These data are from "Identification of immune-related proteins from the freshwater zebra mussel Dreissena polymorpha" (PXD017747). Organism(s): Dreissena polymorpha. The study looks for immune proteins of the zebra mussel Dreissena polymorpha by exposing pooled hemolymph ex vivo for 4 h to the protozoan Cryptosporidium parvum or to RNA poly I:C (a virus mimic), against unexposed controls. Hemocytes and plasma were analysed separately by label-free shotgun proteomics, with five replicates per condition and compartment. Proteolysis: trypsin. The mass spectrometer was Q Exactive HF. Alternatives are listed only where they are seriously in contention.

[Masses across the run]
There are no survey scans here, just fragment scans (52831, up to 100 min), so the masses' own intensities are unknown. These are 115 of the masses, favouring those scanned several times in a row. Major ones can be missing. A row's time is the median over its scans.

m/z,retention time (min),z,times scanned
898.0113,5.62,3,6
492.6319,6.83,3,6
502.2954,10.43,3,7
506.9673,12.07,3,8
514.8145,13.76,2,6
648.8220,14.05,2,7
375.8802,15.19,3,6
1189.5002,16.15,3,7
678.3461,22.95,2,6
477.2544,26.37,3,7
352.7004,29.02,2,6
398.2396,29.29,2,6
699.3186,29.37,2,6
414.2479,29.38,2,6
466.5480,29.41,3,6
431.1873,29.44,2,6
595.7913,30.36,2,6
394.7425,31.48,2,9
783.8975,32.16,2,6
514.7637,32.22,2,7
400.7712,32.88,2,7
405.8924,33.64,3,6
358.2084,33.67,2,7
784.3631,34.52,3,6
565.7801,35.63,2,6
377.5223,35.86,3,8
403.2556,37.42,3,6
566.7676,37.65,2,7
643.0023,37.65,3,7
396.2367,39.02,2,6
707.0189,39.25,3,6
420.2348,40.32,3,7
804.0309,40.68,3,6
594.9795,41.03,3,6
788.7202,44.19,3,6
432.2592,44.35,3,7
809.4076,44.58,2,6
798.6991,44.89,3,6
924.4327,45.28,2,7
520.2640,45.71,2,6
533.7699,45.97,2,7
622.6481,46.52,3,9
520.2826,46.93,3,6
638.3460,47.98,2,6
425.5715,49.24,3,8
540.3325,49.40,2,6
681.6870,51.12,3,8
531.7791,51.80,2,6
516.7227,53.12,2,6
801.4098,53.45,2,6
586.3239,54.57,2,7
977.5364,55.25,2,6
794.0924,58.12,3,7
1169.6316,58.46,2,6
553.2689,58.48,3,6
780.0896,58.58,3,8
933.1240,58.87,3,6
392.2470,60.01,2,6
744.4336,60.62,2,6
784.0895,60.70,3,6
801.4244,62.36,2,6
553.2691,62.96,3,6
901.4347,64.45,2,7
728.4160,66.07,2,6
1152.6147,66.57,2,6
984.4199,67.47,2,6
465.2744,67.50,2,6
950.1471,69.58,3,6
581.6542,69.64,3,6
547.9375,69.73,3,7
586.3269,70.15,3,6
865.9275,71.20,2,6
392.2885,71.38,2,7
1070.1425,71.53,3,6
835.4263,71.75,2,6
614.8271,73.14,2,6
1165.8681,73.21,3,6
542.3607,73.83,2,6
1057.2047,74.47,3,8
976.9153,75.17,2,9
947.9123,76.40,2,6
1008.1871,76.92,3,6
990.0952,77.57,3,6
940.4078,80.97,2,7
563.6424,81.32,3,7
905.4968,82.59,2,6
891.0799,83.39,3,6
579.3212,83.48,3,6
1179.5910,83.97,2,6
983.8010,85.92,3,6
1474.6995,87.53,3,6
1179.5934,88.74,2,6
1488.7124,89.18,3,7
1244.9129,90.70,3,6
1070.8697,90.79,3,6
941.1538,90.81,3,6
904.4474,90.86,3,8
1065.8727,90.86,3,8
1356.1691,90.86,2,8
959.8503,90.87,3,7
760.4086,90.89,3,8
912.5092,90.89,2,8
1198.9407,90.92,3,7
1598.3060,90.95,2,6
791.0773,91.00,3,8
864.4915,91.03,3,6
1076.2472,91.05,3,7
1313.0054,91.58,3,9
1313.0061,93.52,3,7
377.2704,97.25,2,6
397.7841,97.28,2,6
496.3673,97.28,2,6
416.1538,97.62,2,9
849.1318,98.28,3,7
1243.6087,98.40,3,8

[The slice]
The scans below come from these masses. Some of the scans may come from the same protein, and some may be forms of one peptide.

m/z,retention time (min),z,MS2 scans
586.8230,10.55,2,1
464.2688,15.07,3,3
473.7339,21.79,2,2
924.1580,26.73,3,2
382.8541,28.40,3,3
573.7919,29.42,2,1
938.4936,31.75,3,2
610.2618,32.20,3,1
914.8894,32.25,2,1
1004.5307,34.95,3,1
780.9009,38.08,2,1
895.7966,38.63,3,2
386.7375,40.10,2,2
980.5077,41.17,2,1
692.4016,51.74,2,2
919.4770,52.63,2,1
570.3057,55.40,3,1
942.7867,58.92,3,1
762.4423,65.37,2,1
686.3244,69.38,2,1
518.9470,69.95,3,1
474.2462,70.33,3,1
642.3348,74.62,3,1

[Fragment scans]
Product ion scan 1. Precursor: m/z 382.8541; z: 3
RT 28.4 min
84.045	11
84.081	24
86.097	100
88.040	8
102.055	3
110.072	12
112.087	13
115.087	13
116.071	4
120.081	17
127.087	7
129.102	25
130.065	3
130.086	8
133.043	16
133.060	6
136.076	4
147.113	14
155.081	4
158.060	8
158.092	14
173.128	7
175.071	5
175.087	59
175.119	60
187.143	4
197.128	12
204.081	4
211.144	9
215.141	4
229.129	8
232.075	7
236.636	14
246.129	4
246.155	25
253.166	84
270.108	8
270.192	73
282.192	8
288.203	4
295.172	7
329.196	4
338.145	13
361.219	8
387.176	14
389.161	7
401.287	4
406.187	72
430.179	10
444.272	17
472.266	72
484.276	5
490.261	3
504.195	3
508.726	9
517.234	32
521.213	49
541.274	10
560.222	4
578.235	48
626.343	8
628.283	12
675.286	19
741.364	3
Peaks accounted for: nothing assigned
Top candidate: no peptide assigned

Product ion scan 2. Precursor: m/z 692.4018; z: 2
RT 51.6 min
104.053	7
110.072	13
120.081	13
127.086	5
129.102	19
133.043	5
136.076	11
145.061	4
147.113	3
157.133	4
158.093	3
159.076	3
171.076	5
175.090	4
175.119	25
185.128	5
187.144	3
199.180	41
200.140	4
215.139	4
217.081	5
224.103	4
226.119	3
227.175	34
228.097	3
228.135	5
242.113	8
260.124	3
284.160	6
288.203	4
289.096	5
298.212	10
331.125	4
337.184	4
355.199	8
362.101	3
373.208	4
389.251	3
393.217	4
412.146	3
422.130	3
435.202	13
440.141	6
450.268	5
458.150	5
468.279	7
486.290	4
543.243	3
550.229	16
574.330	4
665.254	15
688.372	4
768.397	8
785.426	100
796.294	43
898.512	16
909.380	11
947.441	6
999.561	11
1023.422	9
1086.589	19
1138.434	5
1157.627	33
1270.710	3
Peaks accounted for:
mz,ion
175.119,y1
288.203,y2
389.251,y3
574.330,y5
688.372,y6
785.426,y7
393.217,y7++
898.512,y8
999.561,y9
1086.589,y10
1157.627,y11
1270.710,y12
227.175,b2
298.212,b3
486.290,b5
158.093,y1-NH3
768.397,y7-NH3
468.279,b5-H2O
199.180,a2
157.133,internal LA-CO
159.076,internal AS
185.128,internal LA
187.144,internal TL-CO
215.139,internal TL
242.113,internal AST-H2O
260.124,internal AST
373.208,internal LAST
Top candidate: ILASTLPNGQTLR
Chance of being right: 0.99
Probable second peptide in the scan: GSTDNIMDDMER, charge 2, m/z 692.28; its peaks: b2 145.061, y3 435.202, y4 550.229, y5 665.254, y6 796.294, y7 909.380, y8 1023.422

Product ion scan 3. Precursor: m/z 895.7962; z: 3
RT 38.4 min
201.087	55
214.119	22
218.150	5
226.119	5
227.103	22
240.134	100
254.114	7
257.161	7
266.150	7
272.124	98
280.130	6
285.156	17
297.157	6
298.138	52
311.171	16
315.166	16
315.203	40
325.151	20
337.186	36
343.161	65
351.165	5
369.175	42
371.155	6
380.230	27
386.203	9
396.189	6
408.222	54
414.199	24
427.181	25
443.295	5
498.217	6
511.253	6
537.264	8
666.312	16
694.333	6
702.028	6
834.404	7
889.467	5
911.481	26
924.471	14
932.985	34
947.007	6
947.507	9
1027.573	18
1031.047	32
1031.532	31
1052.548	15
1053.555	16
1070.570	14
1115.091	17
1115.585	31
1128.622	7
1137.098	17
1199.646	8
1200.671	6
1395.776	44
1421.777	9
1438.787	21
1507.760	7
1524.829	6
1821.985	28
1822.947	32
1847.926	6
Peaks accounted for: nothing assigned
Top candidate: unknown

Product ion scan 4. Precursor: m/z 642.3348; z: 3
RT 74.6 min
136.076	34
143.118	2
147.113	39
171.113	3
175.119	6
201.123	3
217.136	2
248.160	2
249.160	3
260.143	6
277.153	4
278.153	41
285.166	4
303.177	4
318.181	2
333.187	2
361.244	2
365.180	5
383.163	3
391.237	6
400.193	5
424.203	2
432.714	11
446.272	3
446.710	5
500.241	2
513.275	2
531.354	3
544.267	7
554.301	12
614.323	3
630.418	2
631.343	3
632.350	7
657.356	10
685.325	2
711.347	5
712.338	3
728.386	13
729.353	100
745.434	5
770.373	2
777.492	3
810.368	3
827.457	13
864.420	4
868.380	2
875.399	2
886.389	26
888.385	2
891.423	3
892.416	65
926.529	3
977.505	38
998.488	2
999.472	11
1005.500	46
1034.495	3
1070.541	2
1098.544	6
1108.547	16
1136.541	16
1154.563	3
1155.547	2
Peaks accounted for:
mz,ion
175.119,y1
544.267,y4
657.356,y5
728.386,y6
827.457,y7
926.529,y8
886.389,b8
999.472,b9
500.241,b9++
1098.544,b10
868.380,b8-H2O
Top candidate: ELRDEGADIVVALTHMR
Chance of being right: 0.90
Probable second peptide in the scan: ILPHDNDTGALFVAVITK, charge 3, m/z 642.02; its peaks: y1 147.113, y2 248.160, y3 361.244, y5 531.354, y6 630.418, y7 777.492, b10 1034.495

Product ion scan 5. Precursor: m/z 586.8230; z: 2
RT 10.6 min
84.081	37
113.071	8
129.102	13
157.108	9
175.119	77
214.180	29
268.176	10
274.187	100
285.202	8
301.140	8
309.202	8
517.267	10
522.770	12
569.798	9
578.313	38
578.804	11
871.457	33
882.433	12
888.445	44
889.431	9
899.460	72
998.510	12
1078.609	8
Peaks accounted for:
mz,ion
175.119,y1
274.187,y2
517.267,y4
888.445,y7
522.770,y8++
285.202,b2
899.460,b7
998.510,b8
157.108,y1-H2O
268.176,b2-NH3
882.433,b7-NH3
871.457,a7
578.313,parent-NH3++
84.081,immonium K-NH3
Top candidate: KRLEENEVR
Chance of being right: 0.99

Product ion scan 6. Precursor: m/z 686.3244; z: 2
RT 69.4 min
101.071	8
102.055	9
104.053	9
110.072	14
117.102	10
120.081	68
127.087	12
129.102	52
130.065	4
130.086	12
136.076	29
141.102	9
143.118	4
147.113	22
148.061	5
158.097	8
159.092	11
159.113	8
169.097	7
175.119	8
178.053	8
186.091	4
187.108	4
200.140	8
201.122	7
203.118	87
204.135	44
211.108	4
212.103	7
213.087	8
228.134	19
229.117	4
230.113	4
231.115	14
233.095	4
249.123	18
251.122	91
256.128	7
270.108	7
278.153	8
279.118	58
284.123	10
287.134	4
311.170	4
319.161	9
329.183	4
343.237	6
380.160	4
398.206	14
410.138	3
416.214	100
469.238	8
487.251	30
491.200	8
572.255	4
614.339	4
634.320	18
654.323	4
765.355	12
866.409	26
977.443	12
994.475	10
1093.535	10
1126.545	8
Peaks accounted for:
mz,ion
147.113,y1
204.135,y2
319.161,y3
416.214,y4
487.251,y5
634.320,y6
765.355,y7
866.409,y8
994.475,y9
1093.535,y10
279.118,b2
129.102,y1-H2O
130.086,y1-NH3
187.108,y2-NH3
398.206,y4-H2O
469.238,y5-H2O
977.443,y9-NH3
251.122,a2
141.102,internal AP-CO
169.097,internal AP
200.140,internal VQ-CO
212.103,internal QT-H2O
213.087,internal PD
228.134,internal VQ
230.113,internal QT
231.115,internal MV
233.095,internal TM
270.108,internal PDG
284.123,internal APD
311.170,internal VQT-H2O
329.183,internal VQT
101.071,immonium Q
104.053,immonium M
120.081,immonium F
Top candidate: FMVQTMFAPDGK
Chance of being right: 0.99

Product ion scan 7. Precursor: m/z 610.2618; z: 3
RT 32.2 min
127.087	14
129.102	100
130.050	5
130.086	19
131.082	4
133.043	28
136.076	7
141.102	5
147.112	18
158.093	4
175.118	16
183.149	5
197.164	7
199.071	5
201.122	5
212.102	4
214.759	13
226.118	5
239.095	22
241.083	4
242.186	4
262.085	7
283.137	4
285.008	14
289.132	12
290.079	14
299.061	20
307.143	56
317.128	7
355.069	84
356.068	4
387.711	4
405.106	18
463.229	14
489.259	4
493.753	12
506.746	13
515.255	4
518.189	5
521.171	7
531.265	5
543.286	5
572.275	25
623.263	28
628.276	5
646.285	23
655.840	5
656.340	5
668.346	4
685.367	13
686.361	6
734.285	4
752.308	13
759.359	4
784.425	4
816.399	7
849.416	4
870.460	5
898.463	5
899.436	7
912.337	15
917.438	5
Peaks accounted for:
mz,ion
147.112,y1
307.143,y2
463.229,y4
623.263,y5
752.308,y6
912.337,y7
242.186,b2
646.285,b5
917.438,b8
129.102,y1-H2O
130.086,y1-NH3
289.132,y2-H2O
628.276,b5-H2O
899.436,b8-H2O
317.128,internal C(cam)GV
405.106,internal C(cam)ED
518.189,internal IC(cam)ED
133.043,immonium C(cam)
Top candidate: KIC(cam)EDLGTC(cam)EC(cam)GVC(cam)K
Chance of being right: 0.99

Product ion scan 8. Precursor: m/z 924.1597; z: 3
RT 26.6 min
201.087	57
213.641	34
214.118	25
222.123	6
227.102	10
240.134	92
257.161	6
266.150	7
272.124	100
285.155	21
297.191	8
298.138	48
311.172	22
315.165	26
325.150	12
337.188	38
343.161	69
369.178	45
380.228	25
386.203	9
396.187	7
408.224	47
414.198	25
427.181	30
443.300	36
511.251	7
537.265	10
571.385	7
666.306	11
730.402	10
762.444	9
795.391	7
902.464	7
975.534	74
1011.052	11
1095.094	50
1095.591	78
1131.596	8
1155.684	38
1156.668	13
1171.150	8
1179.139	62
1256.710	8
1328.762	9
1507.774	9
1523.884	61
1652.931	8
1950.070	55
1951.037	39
Peaks accounted for:
mz,ion
443.300,y4
571.385,y5
1155.684,y10
1256.710,y11
1523.884,y14
762.444,y14++
1652.931,y15
1950.070,y18
975.534,y18++
1011.052,y19++
1095.094,y21++
1179.139,y23++
201.087,b2
272.124,b3
343.161,b4
414.198,b5
511.251,b6
213.641,y4-NH3++
325.150,b4-H2O
396.187,b5-H2O
315.165,a4
386.203,a5
214.118,internal AAA
227.102,internal EP
240.134,internal AAP
266.150,internal PAP
297.191,internal KPA
298.138,internal PAE
311.172,internal AAAP
337.188,internal APAP
369.178,internal APAE
408.224,internal PAPAA
427.181,internal PAEE
537.265,internal PAAPAE
1095.591,y21++ 13C
Top candidate: AEAAAPAPAAPAEEPVATPTKEEKPAKK
Chance of being right: 0.99

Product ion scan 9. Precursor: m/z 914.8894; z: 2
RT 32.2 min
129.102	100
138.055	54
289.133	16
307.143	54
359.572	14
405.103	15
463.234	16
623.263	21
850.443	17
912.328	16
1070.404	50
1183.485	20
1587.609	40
The same neutral mass as scan 7, in a different charge state and at about the same time. The peaks in common include that scan's y2, y4, y5 and y7.
Peaks accounted for:
mz,ion
307.143,y2
463.234,y4
623.263,y5
912.328,y7
1070.404,y9
1183.485,y10
1587.609,y13
129.102,y1-H2O
289.133,y2-H2O
405.103,internal C(cam)ED
Top candidate: KIC(cam)EDLGTC(cam)EC(cam)GVC(cam)K
Chance of being right: 0.99

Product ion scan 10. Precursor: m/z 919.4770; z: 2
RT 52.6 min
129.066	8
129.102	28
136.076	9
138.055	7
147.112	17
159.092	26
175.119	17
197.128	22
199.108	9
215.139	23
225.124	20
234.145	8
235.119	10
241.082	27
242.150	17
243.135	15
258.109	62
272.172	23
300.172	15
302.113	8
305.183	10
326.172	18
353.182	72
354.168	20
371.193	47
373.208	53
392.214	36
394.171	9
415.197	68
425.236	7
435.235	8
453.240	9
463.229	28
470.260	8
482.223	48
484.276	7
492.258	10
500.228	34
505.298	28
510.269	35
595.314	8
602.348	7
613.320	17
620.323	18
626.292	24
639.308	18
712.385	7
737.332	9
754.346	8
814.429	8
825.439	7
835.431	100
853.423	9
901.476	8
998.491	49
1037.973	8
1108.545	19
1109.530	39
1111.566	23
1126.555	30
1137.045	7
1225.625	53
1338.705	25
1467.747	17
Peaks accounted for:
mz,ion
175.119,y1
1467.747,y12
242.150,b2
371.193,b3
484.276,b4
613.320,b5
853.423,y7-NH3
225.124,b2-NH3
353.182,b3-H2O
354.168,b3-NH3
595.314,b5-H2O
470.260,internal LENL
Top candidate: QIELENLQEQATH(ox)LR
Chance of being right: 0.65

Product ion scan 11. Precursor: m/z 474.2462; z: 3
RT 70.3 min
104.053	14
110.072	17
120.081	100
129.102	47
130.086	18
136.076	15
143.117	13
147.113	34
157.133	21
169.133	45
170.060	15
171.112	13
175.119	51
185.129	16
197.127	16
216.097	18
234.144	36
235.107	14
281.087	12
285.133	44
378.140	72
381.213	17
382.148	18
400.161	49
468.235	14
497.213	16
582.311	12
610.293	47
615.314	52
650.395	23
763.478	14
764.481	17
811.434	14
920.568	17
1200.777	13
Peaks accounted for:
mz,ion
147.113,y1
234.144,y2
381.213,y3
615.314,y5
811.434,y7
285.133,b2
400.161,b3
497.213,b4
610.293,b5
129.102,y1-H2O
130.086,y1-NH3
382.148,b3-H2O
169.133,internal PV-CO
197.127,internal PV
235.107,internal FS
110.072,immonium H
120.081,immonium F
Top candidate: FHDPLPVFSFSK
Chance of being right: 0.99

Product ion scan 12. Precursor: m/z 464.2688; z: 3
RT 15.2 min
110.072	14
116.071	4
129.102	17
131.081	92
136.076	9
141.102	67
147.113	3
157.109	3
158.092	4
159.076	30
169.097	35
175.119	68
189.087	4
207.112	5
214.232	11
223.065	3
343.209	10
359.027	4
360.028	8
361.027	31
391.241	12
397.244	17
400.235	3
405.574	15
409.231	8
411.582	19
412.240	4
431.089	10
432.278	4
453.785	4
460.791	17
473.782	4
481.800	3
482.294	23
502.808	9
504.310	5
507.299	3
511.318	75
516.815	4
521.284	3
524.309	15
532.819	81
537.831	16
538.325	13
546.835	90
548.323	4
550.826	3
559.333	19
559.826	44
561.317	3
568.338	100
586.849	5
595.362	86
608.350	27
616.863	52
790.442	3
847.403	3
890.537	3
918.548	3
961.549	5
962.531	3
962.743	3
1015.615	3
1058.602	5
Peaks accounted for: nothing assigned
Top candidate: unidentified

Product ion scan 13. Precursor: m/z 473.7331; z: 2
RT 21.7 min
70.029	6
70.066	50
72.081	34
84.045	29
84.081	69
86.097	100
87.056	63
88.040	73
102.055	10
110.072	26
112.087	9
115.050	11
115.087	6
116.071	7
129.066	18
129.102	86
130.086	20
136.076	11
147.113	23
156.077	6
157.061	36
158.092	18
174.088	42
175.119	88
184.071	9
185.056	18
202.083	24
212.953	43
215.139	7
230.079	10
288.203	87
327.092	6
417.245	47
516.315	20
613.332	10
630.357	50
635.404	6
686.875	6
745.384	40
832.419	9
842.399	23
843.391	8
Peaks accounted for:
mz,ion
175.119,y1
288.203,y2
417.245,y3
516.315,y4
630.357,y5
745.384,y6
832.419,y7
202.083,b2
158.092,y1-NH3
613.332,y5-NH3
184.071,b2-H2O
185.056,b2-NH3
87.056,a1
174.088,a2
230.079,internal DN
72.081,immonium V
84.045,immonium E-H2O
86.097,immonium L/I
88.040,immonium D
102.055,immonium E
112.087,immonium R-NH3
Top candidate: NSDNVEIR
Chance of being right: 0.99

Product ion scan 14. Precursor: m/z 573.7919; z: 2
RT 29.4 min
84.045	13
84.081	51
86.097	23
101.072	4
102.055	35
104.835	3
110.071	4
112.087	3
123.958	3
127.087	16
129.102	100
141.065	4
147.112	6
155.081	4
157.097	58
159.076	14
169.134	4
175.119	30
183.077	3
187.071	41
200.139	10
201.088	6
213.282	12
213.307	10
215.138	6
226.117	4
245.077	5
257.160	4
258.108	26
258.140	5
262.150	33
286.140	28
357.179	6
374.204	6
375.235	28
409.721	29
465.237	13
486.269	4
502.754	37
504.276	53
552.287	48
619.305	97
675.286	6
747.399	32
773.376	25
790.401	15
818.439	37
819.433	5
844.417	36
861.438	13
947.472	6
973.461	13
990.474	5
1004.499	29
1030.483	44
Peaks accounted for:
mz,ion
175.119,y1
262.150,y2
375.235,y3
504.276,y4
619.305,y5
747.399,y6
374.204,y6++
818.439,y7
409.721,y7++
947.472,y8
1004.499,y9
502.754,y9++
486.269,y4-H2O
465.237,y8-H2O++
258.108,internal GEA
84.045,immonium E-H2O
84.081,immonium K-NH3
86.097,immonium L/I
102.055,immonium E
112.087,immonium R-NH3
Top candidate: (carb)-VGEAKDELSR
Chance of being right: 0.45
Alternative assignments: VGEAK(carb)DELSR (0.45)
The site of the modification is ambiguous.

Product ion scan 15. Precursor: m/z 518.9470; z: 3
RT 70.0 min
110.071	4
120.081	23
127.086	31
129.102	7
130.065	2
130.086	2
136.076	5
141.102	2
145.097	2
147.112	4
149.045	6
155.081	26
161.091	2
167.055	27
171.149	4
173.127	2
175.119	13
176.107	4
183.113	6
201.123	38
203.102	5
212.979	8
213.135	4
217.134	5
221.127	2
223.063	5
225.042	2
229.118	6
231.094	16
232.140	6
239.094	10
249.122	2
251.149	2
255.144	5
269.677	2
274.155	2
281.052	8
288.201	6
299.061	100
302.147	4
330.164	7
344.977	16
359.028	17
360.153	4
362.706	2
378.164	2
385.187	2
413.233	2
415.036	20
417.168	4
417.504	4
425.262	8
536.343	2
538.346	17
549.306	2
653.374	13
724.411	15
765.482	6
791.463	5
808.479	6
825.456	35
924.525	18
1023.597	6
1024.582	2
Peaks accounted for:
mz,ion
175.119,y1
288.201,y2
425.262,y3
213.135,y3++
538.346,y4
269.677,y4++
653.374,y5
724.411,y6
362.706,y6++
825.456,y7
413.233,y7++
924.525,y8
1023.597,y9
155.081,b2
302.147,b3
385.187,b4-H2O
127.086,a2
274.155,a3
330.164,internal TEV
360.153,internal FTE-H2O
378.164,internal FTE
110.071,immonium H
120.081,immonium F
Top candidate: GPFTEVVTADLHLR
Chance of being right: 0.99

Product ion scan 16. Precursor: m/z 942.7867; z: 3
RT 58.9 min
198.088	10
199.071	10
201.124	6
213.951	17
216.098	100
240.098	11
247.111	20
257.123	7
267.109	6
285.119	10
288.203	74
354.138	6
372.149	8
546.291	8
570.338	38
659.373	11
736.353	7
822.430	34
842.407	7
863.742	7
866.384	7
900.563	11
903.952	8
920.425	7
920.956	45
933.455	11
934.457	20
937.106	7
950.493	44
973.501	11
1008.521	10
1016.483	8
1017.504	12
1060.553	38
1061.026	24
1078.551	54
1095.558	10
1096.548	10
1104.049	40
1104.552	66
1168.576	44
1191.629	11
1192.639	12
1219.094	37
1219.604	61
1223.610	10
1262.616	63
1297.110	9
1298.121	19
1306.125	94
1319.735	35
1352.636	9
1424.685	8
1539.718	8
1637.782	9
Peaks accounted for:
mz,ion
288.203,y2
546.291,y4
659.373,y5
822.430,y6
950.493,y7
1078.551,y8
1191.629,y9
1319.735,y10
973.501,y15++
1104.049,y18++
1168.576,y19++
1219.094,y20++
1262.616,y21++
1306.125,y22++
216.098,b2
1297.110,y22-H2O++
198.088,b2-H2O
199.071,b2-NH3
285.119,b3-H2O
372.149,b4-H2O
866.384,b16-NH3++
937.106,parent-NH3+++
257.123,internal QQ
1104.552,y18++ 13C
1192.639,y9 13C
1219.604,y20++ 13C
Top candidate: NTSSTESSSPREEDKIQQYIEEIR
Chance of being right: 0.99

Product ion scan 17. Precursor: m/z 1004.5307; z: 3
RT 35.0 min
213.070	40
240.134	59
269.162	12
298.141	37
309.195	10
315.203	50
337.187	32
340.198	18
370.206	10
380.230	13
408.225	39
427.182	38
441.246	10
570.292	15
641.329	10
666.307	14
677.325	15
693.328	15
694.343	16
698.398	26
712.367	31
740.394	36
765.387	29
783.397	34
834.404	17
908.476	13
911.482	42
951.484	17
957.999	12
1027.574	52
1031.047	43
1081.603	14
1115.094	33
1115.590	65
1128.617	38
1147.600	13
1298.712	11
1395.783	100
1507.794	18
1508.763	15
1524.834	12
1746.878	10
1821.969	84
Peaks accounted for:
mz,ion
315.203,y3
1027.574,y9
1128.617,y10
1298.712,y12
1395.783,y13
698.398,y13++
1524.834,y14
1821.969,y17
911.482,y17++
1031.047,y20++
1115.094,y22++
370.206,b3
441.246,b4
570.292,b5
641.329,b6
712.367,b7
783.397,b8
951.484,b10
1507.794,y14-NH3
694.343,b7-H2O
765.387,b8-H2O
1147.600,b24-NH3++
240.134,internal AAP
269.162,internal PK(carb)
298.141,internal PAE
337.187,internal APAP
340.198,internal PK(carb)A
408.225,internal PAPAA
427.182,internal PAEE
1115.590,y22++ 13C
Top candidate: TPK(carb)AEAAAPAPAAPAEEPVATPTKEEKPAK
Chance of being right: 0.35
Alternative assignments: (carb)-TPKAEAAAPAPAAPAEEPVATPTKEEKPAK (0.05)
The site of the modification is ambiguous.

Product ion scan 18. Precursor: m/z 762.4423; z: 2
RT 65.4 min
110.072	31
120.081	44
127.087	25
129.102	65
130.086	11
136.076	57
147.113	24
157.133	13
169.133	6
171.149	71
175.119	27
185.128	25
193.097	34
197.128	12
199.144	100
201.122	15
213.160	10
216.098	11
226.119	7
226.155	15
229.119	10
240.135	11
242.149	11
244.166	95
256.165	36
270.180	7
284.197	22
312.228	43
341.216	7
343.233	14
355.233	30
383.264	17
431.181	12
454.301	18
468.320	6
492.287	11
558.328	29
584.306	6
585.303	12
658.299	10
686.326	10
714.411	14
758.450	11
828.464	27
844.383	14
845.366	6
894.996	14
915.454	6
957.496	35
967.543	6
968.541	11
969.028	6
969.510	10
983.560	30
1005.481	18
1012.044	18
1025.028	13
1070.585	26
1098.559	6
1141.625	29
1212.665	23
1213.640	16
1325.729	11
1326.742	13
Peaks accounted for:
mz,ion
147.113,y1
244.166,y2
343.233,y3
558.328,y5
714.411,y7
828.464,y8
957.496,y9
1070.585,y10
1141.625,y11
1212.665,y12
1325.729,y13
199.144,b2
312.228,b3
383.264,b4
454.301,b5
129.102,y1-H2O
130.086,y1-NH3
226.155,y2-H2O
171.149,a2
157.133,internal LA-CO
169.133,internal VP-CO
185.128,internal LA
197.128,internal VP
213.160,internal VL
216.098,internal SQ
256.165,internal LAA
284.197,internal VLA
355.233,internal VLAA
1326.742,y13 13C
Top candidate: VVLAALENGVSQVPK
Chance of being right: 0.99

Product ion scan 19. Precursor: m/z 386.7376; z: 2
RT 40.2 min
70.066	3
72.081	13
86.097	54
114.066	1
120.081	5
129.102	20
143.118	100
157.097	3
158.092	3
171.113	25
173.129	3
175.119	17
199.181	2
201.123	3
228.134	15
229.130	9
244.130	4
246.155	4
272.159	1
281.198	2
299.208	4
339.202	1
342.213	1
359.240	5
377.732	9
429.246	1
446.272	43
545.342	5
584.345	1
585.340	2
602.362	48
Peaks accounted for:
mz,ion
175.119,y1
246.155,y2
359.240,y3
446.272,y4
545.342,y5
602.362,y6
171.113,b2
228.134,b3
158.092,y1-NH3
229.130,y2-NH3
342.213,y3-NH3
429.246,y4-NH3
584.345,y6-H2O
585.340,y6-NH3
143.118,a2
377.732,parent-H2O++
129.102,internal GV-CO
157.097,internal GV
173.129,internal SI-CO
201.123,internal SI
244.130,internal GVS
272.159,internal SIA
72.081,immonium V
86.097,immonium L/I
Top candidate: GLGVSIAR
Chance of being right: 0.99

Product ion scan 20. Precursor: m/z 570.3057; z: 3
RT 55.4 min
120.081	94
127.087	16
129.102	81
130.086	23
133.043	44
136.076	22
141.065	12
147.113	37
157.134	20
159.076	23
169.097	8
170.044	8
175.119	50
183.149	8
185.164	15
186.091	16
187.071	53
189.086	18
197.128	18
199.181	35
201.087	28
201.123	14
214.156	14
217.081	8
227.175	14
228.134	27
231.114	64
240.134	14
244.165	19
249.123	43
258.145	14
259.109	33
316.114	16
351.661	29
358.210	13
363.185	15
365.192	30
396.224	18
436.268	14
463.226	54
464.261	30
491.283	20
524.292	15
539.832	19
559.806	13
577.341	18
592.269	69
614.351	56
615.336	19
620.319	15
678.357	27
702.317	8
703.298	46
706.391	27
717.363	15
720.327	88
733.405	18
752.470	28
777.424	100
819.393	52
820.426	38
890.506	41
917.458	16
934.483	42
Peaks accounted for:
mz,ion
175.119,y1
463.226,y4
592.269,y5
720.327,y6
819.393,y7
228.134,b3
365.192,b4
464.261,b5
577.341,b6
706.391,b7
777.424,b8
890.506,b9
702.317,y6-H2O
703.298,y6-NH3
351.661,y6-H2O++
129.102,a2
436.268,a5
189.086,internal ES-CO
201.087,internal EA
217.081,internal ES
Top candidate: VGAHVLEAIVQESNSR
Chance of being right: 0.99
Probable second peptide in the scan: EFGEEALNSLEKSEK, charge 3, m/z 570.61; its peaks: y1 147.113, y3 363.185, y4 491.283, y6 733.405, y8 934.483

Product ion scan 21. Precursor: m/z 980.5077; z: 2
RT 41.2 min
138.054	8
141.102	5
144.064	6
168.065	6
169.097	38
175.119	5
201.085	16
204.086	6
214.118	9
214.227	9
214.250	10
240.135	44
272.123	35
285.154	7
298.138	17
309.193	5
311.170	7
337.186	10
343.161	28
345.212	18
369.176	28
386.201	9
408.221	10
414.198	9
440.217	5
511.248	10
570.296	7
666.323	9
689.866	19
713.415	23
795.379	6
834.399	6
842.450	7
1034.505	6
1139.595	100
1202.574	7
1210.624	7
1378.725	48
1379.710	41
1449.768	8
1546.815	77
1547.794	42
Against scan 8, the neutral mass is about 810.46 Da lighter. Shared peaks include scan 8's b2, b3, b4, b5 and b6. Shifted by that mass, divided by the ion's charge: scan 8's y14 to 713.415 (y7 here), y18 to 1139.595 (y11 here), y18++ to 570.296 (y11++ here), y21++ to 689.866 (y14++ here).
Peaks accounted for:
mz,ion
345.212,y3
713.415,y7
842.450,y8
1139.595,y11
570.296,y11++
1210.624,y12
1378.725,y14
689.866,y14++
1449.768,y15
1546.815,y16
201.085,b2
272.123,b3
343.161,b4
414.198,b5
511.248,b6
386.201,a5
141.102,internal AP-CO
169.097,internal AP
214.118,internal AAA
240.135,internal AAP
298.138,internal PAE
311.170,internal AAAP
337.186,internal APAP
369.176,internal APAE
408.221,internal PAPAA
Top candidate: AEAAAPAPAAPAEEPVATPTK
Chance of being right: 0.99

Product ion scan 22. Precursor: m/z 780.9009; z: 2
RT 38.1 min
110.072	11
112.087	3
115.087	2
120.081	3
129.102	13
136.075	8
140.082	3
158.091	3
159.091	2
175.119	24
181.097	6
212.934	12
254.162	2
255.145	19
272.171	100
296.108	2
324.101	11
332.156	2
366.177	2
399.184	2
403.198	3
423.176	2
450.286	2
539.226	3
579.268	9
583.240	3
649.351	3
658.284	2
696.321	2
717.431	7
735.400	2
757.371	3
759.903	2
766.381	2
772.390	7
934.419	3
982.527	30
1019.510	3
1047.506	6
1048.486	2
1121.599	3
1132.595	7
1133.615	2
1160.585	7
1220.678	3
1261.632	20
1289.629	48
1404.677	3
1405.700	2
Peaks accounted for:
mz,ion
175.119,y1
272.171,y2
982.527,y9
324.101,b2
579.268,b4
934.419,b8
1047.506,b9
1160.585,b10
1289.629,b11
158.091,y1-NH3
254.162,y2-H2O
255.145,y2-NH3
1121.599,y10-NH3
1220.678,y11-NH3
296.108,a2
1019.510,a9
1132.595,a10
1261.632,a11
772.390,parent-NH3++
112.087,immonium R-NH3
136.075,immonium Y
Top candidate: YC(cam)VRPNSGIIEPR
Chance of being right: 0.99

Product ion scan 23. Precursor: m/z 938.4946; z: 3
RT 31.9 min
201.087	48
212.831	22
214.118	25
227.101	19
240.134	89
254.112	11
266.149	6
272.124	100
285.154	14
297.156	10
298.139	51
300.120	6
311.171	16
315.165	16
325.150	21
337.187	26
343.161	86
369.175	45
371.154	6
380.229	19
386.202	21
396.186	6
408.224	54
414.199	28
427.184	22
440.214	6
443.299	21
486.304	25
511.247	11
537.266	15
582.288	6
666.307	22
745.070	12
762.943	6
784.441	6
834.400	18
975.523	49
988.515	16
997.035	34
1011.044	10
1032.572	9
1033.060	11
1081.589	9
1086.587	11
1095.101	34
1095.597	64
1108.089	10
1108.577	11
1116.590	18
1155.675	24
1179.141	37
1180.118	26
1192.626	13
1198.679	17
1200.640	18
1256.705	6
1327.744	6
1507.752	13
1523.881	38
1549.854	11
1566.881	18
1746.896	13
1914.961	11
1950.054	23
Peaks accounted for: nothing assigned
Top candidate: unassigned

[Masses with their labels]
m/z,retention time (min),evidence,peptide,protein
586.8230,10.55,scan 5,KRLEENEVR,MSP domain-containing protein (A0A9D4IJM6)
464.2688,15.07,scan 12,unknown,-
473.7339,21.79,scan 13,NSDNVEIR,Integrin alpha-2 domain-containing protein (A0A9D4C2H5)
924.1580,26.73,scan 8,AEAAAPAPAAPAEEPVATPTKEEKPAKK,Uncharacterized protein (A0A9D4J0V8)
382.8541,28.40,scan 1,unknown,-
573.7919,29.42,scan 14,(carb)-VGEAKDELSR (site uncertain),Uncharacterized protein (A0A9D4C3D2)
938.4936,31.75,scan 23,unknown,-
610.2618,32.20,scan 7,KIC(cam)EDLGTC(cam)EC(cam)GVC(cam)K,Integrin beta (A0A9D4HFH2)
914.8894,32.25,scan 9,KIC(cam)EDLGTC(cam)EC(cam)GVC(cam)K,Integrin beta (A0A9D4HFH2)
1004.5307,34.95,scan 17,TPK(carb)AEAAAPAPAAPAEEPVATPTKEEKPAK (only a guess),"Uncharacterized protein (A0A9D4J0V8), if the peptide is right"
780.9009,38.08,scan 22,YC(cam)VRPNSGIIEPR,MSP domain-containing protein (A0A9D4IJM6)
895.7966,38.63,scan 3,unknown,-
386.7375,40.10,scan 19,GLGVSIAR,Integrin alpha-2 domain-containing protein (A0A9D4C2H5)
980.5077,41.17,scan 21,AEAAAPAPAAPAEEPVATPTK,Uncharacterized protein (A0A9D4J0V8)
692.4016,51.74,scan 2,ILASTLPNGQTLR,Integrin alpha-2 domain-containing protein (A0A9D4C2H5)
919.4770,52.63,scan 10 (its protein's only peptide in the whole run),QIELENLQEQATH(ox)LR (uncertain),"Uncharacterized protein (A0A9D4F0Z7), if the peptide is right (rests on one peptide)"
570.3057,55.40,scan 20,VGAHVLEAIVQESNSR,Uncharacterized protein (A0A9D4EDT3)
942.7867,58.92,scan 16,NTSSTESSSPREEDKIQQYIEEIR,MSP domain-containing protein (A0A9D4IJM6)
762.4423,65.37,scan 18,VVLAALENGVSQVPK,Uncharacterized protein (A0A9D4EDT3)
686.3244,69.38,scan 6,FMVQTMFAPDGK,MSP domain-containing protein (A0A9D4IJM6)
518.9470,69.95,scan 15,GPFTEVVTADLHLR,MSP domain-containing protein (A0A9D4IJM6)
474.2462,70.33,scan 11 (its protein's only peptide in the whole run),FHDPLPVFSFSK,Glycosyl transferase CAP10 domain-containing protein (A0A9D4H1S5) (rests on one peptide)
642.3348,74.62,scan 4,ELRDEGADIVVALTHMR,Uncharacterized protein (A0A9D4EDT3)

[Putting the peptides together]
- Scans 2, 13 and 19: 3 peptides of Integrin alpha-2 domain-containing protein (DPMN_058602, A0A9D4C2H5). These scans cover residues 320-340 and 388-395 of its 972 residues.
- Scans 4, 18 and 20: 3 peptides of Uncharacterized protein (DPMN_177718, A0A9D4EDT3). These scans cover residues 171-187, 362-376 and 676-691 of its 724 residues.
- Scans 5, 6, 15, 16 and 22: 5 peptides of MSP domain-containing protein (DPMN_178182, A0A9D4IJM6). These scans cover residues 20-33, 52-64, 88-99, 171-194 and 201-209 of its 258 residues.
- Scans 8 and 21: 2 peptides of Uncharacterized protein (DPMN_145072, A0A9D4J0V8). These scans cover residues 9-36 of its 63 residues. Scan 17 may belong here too.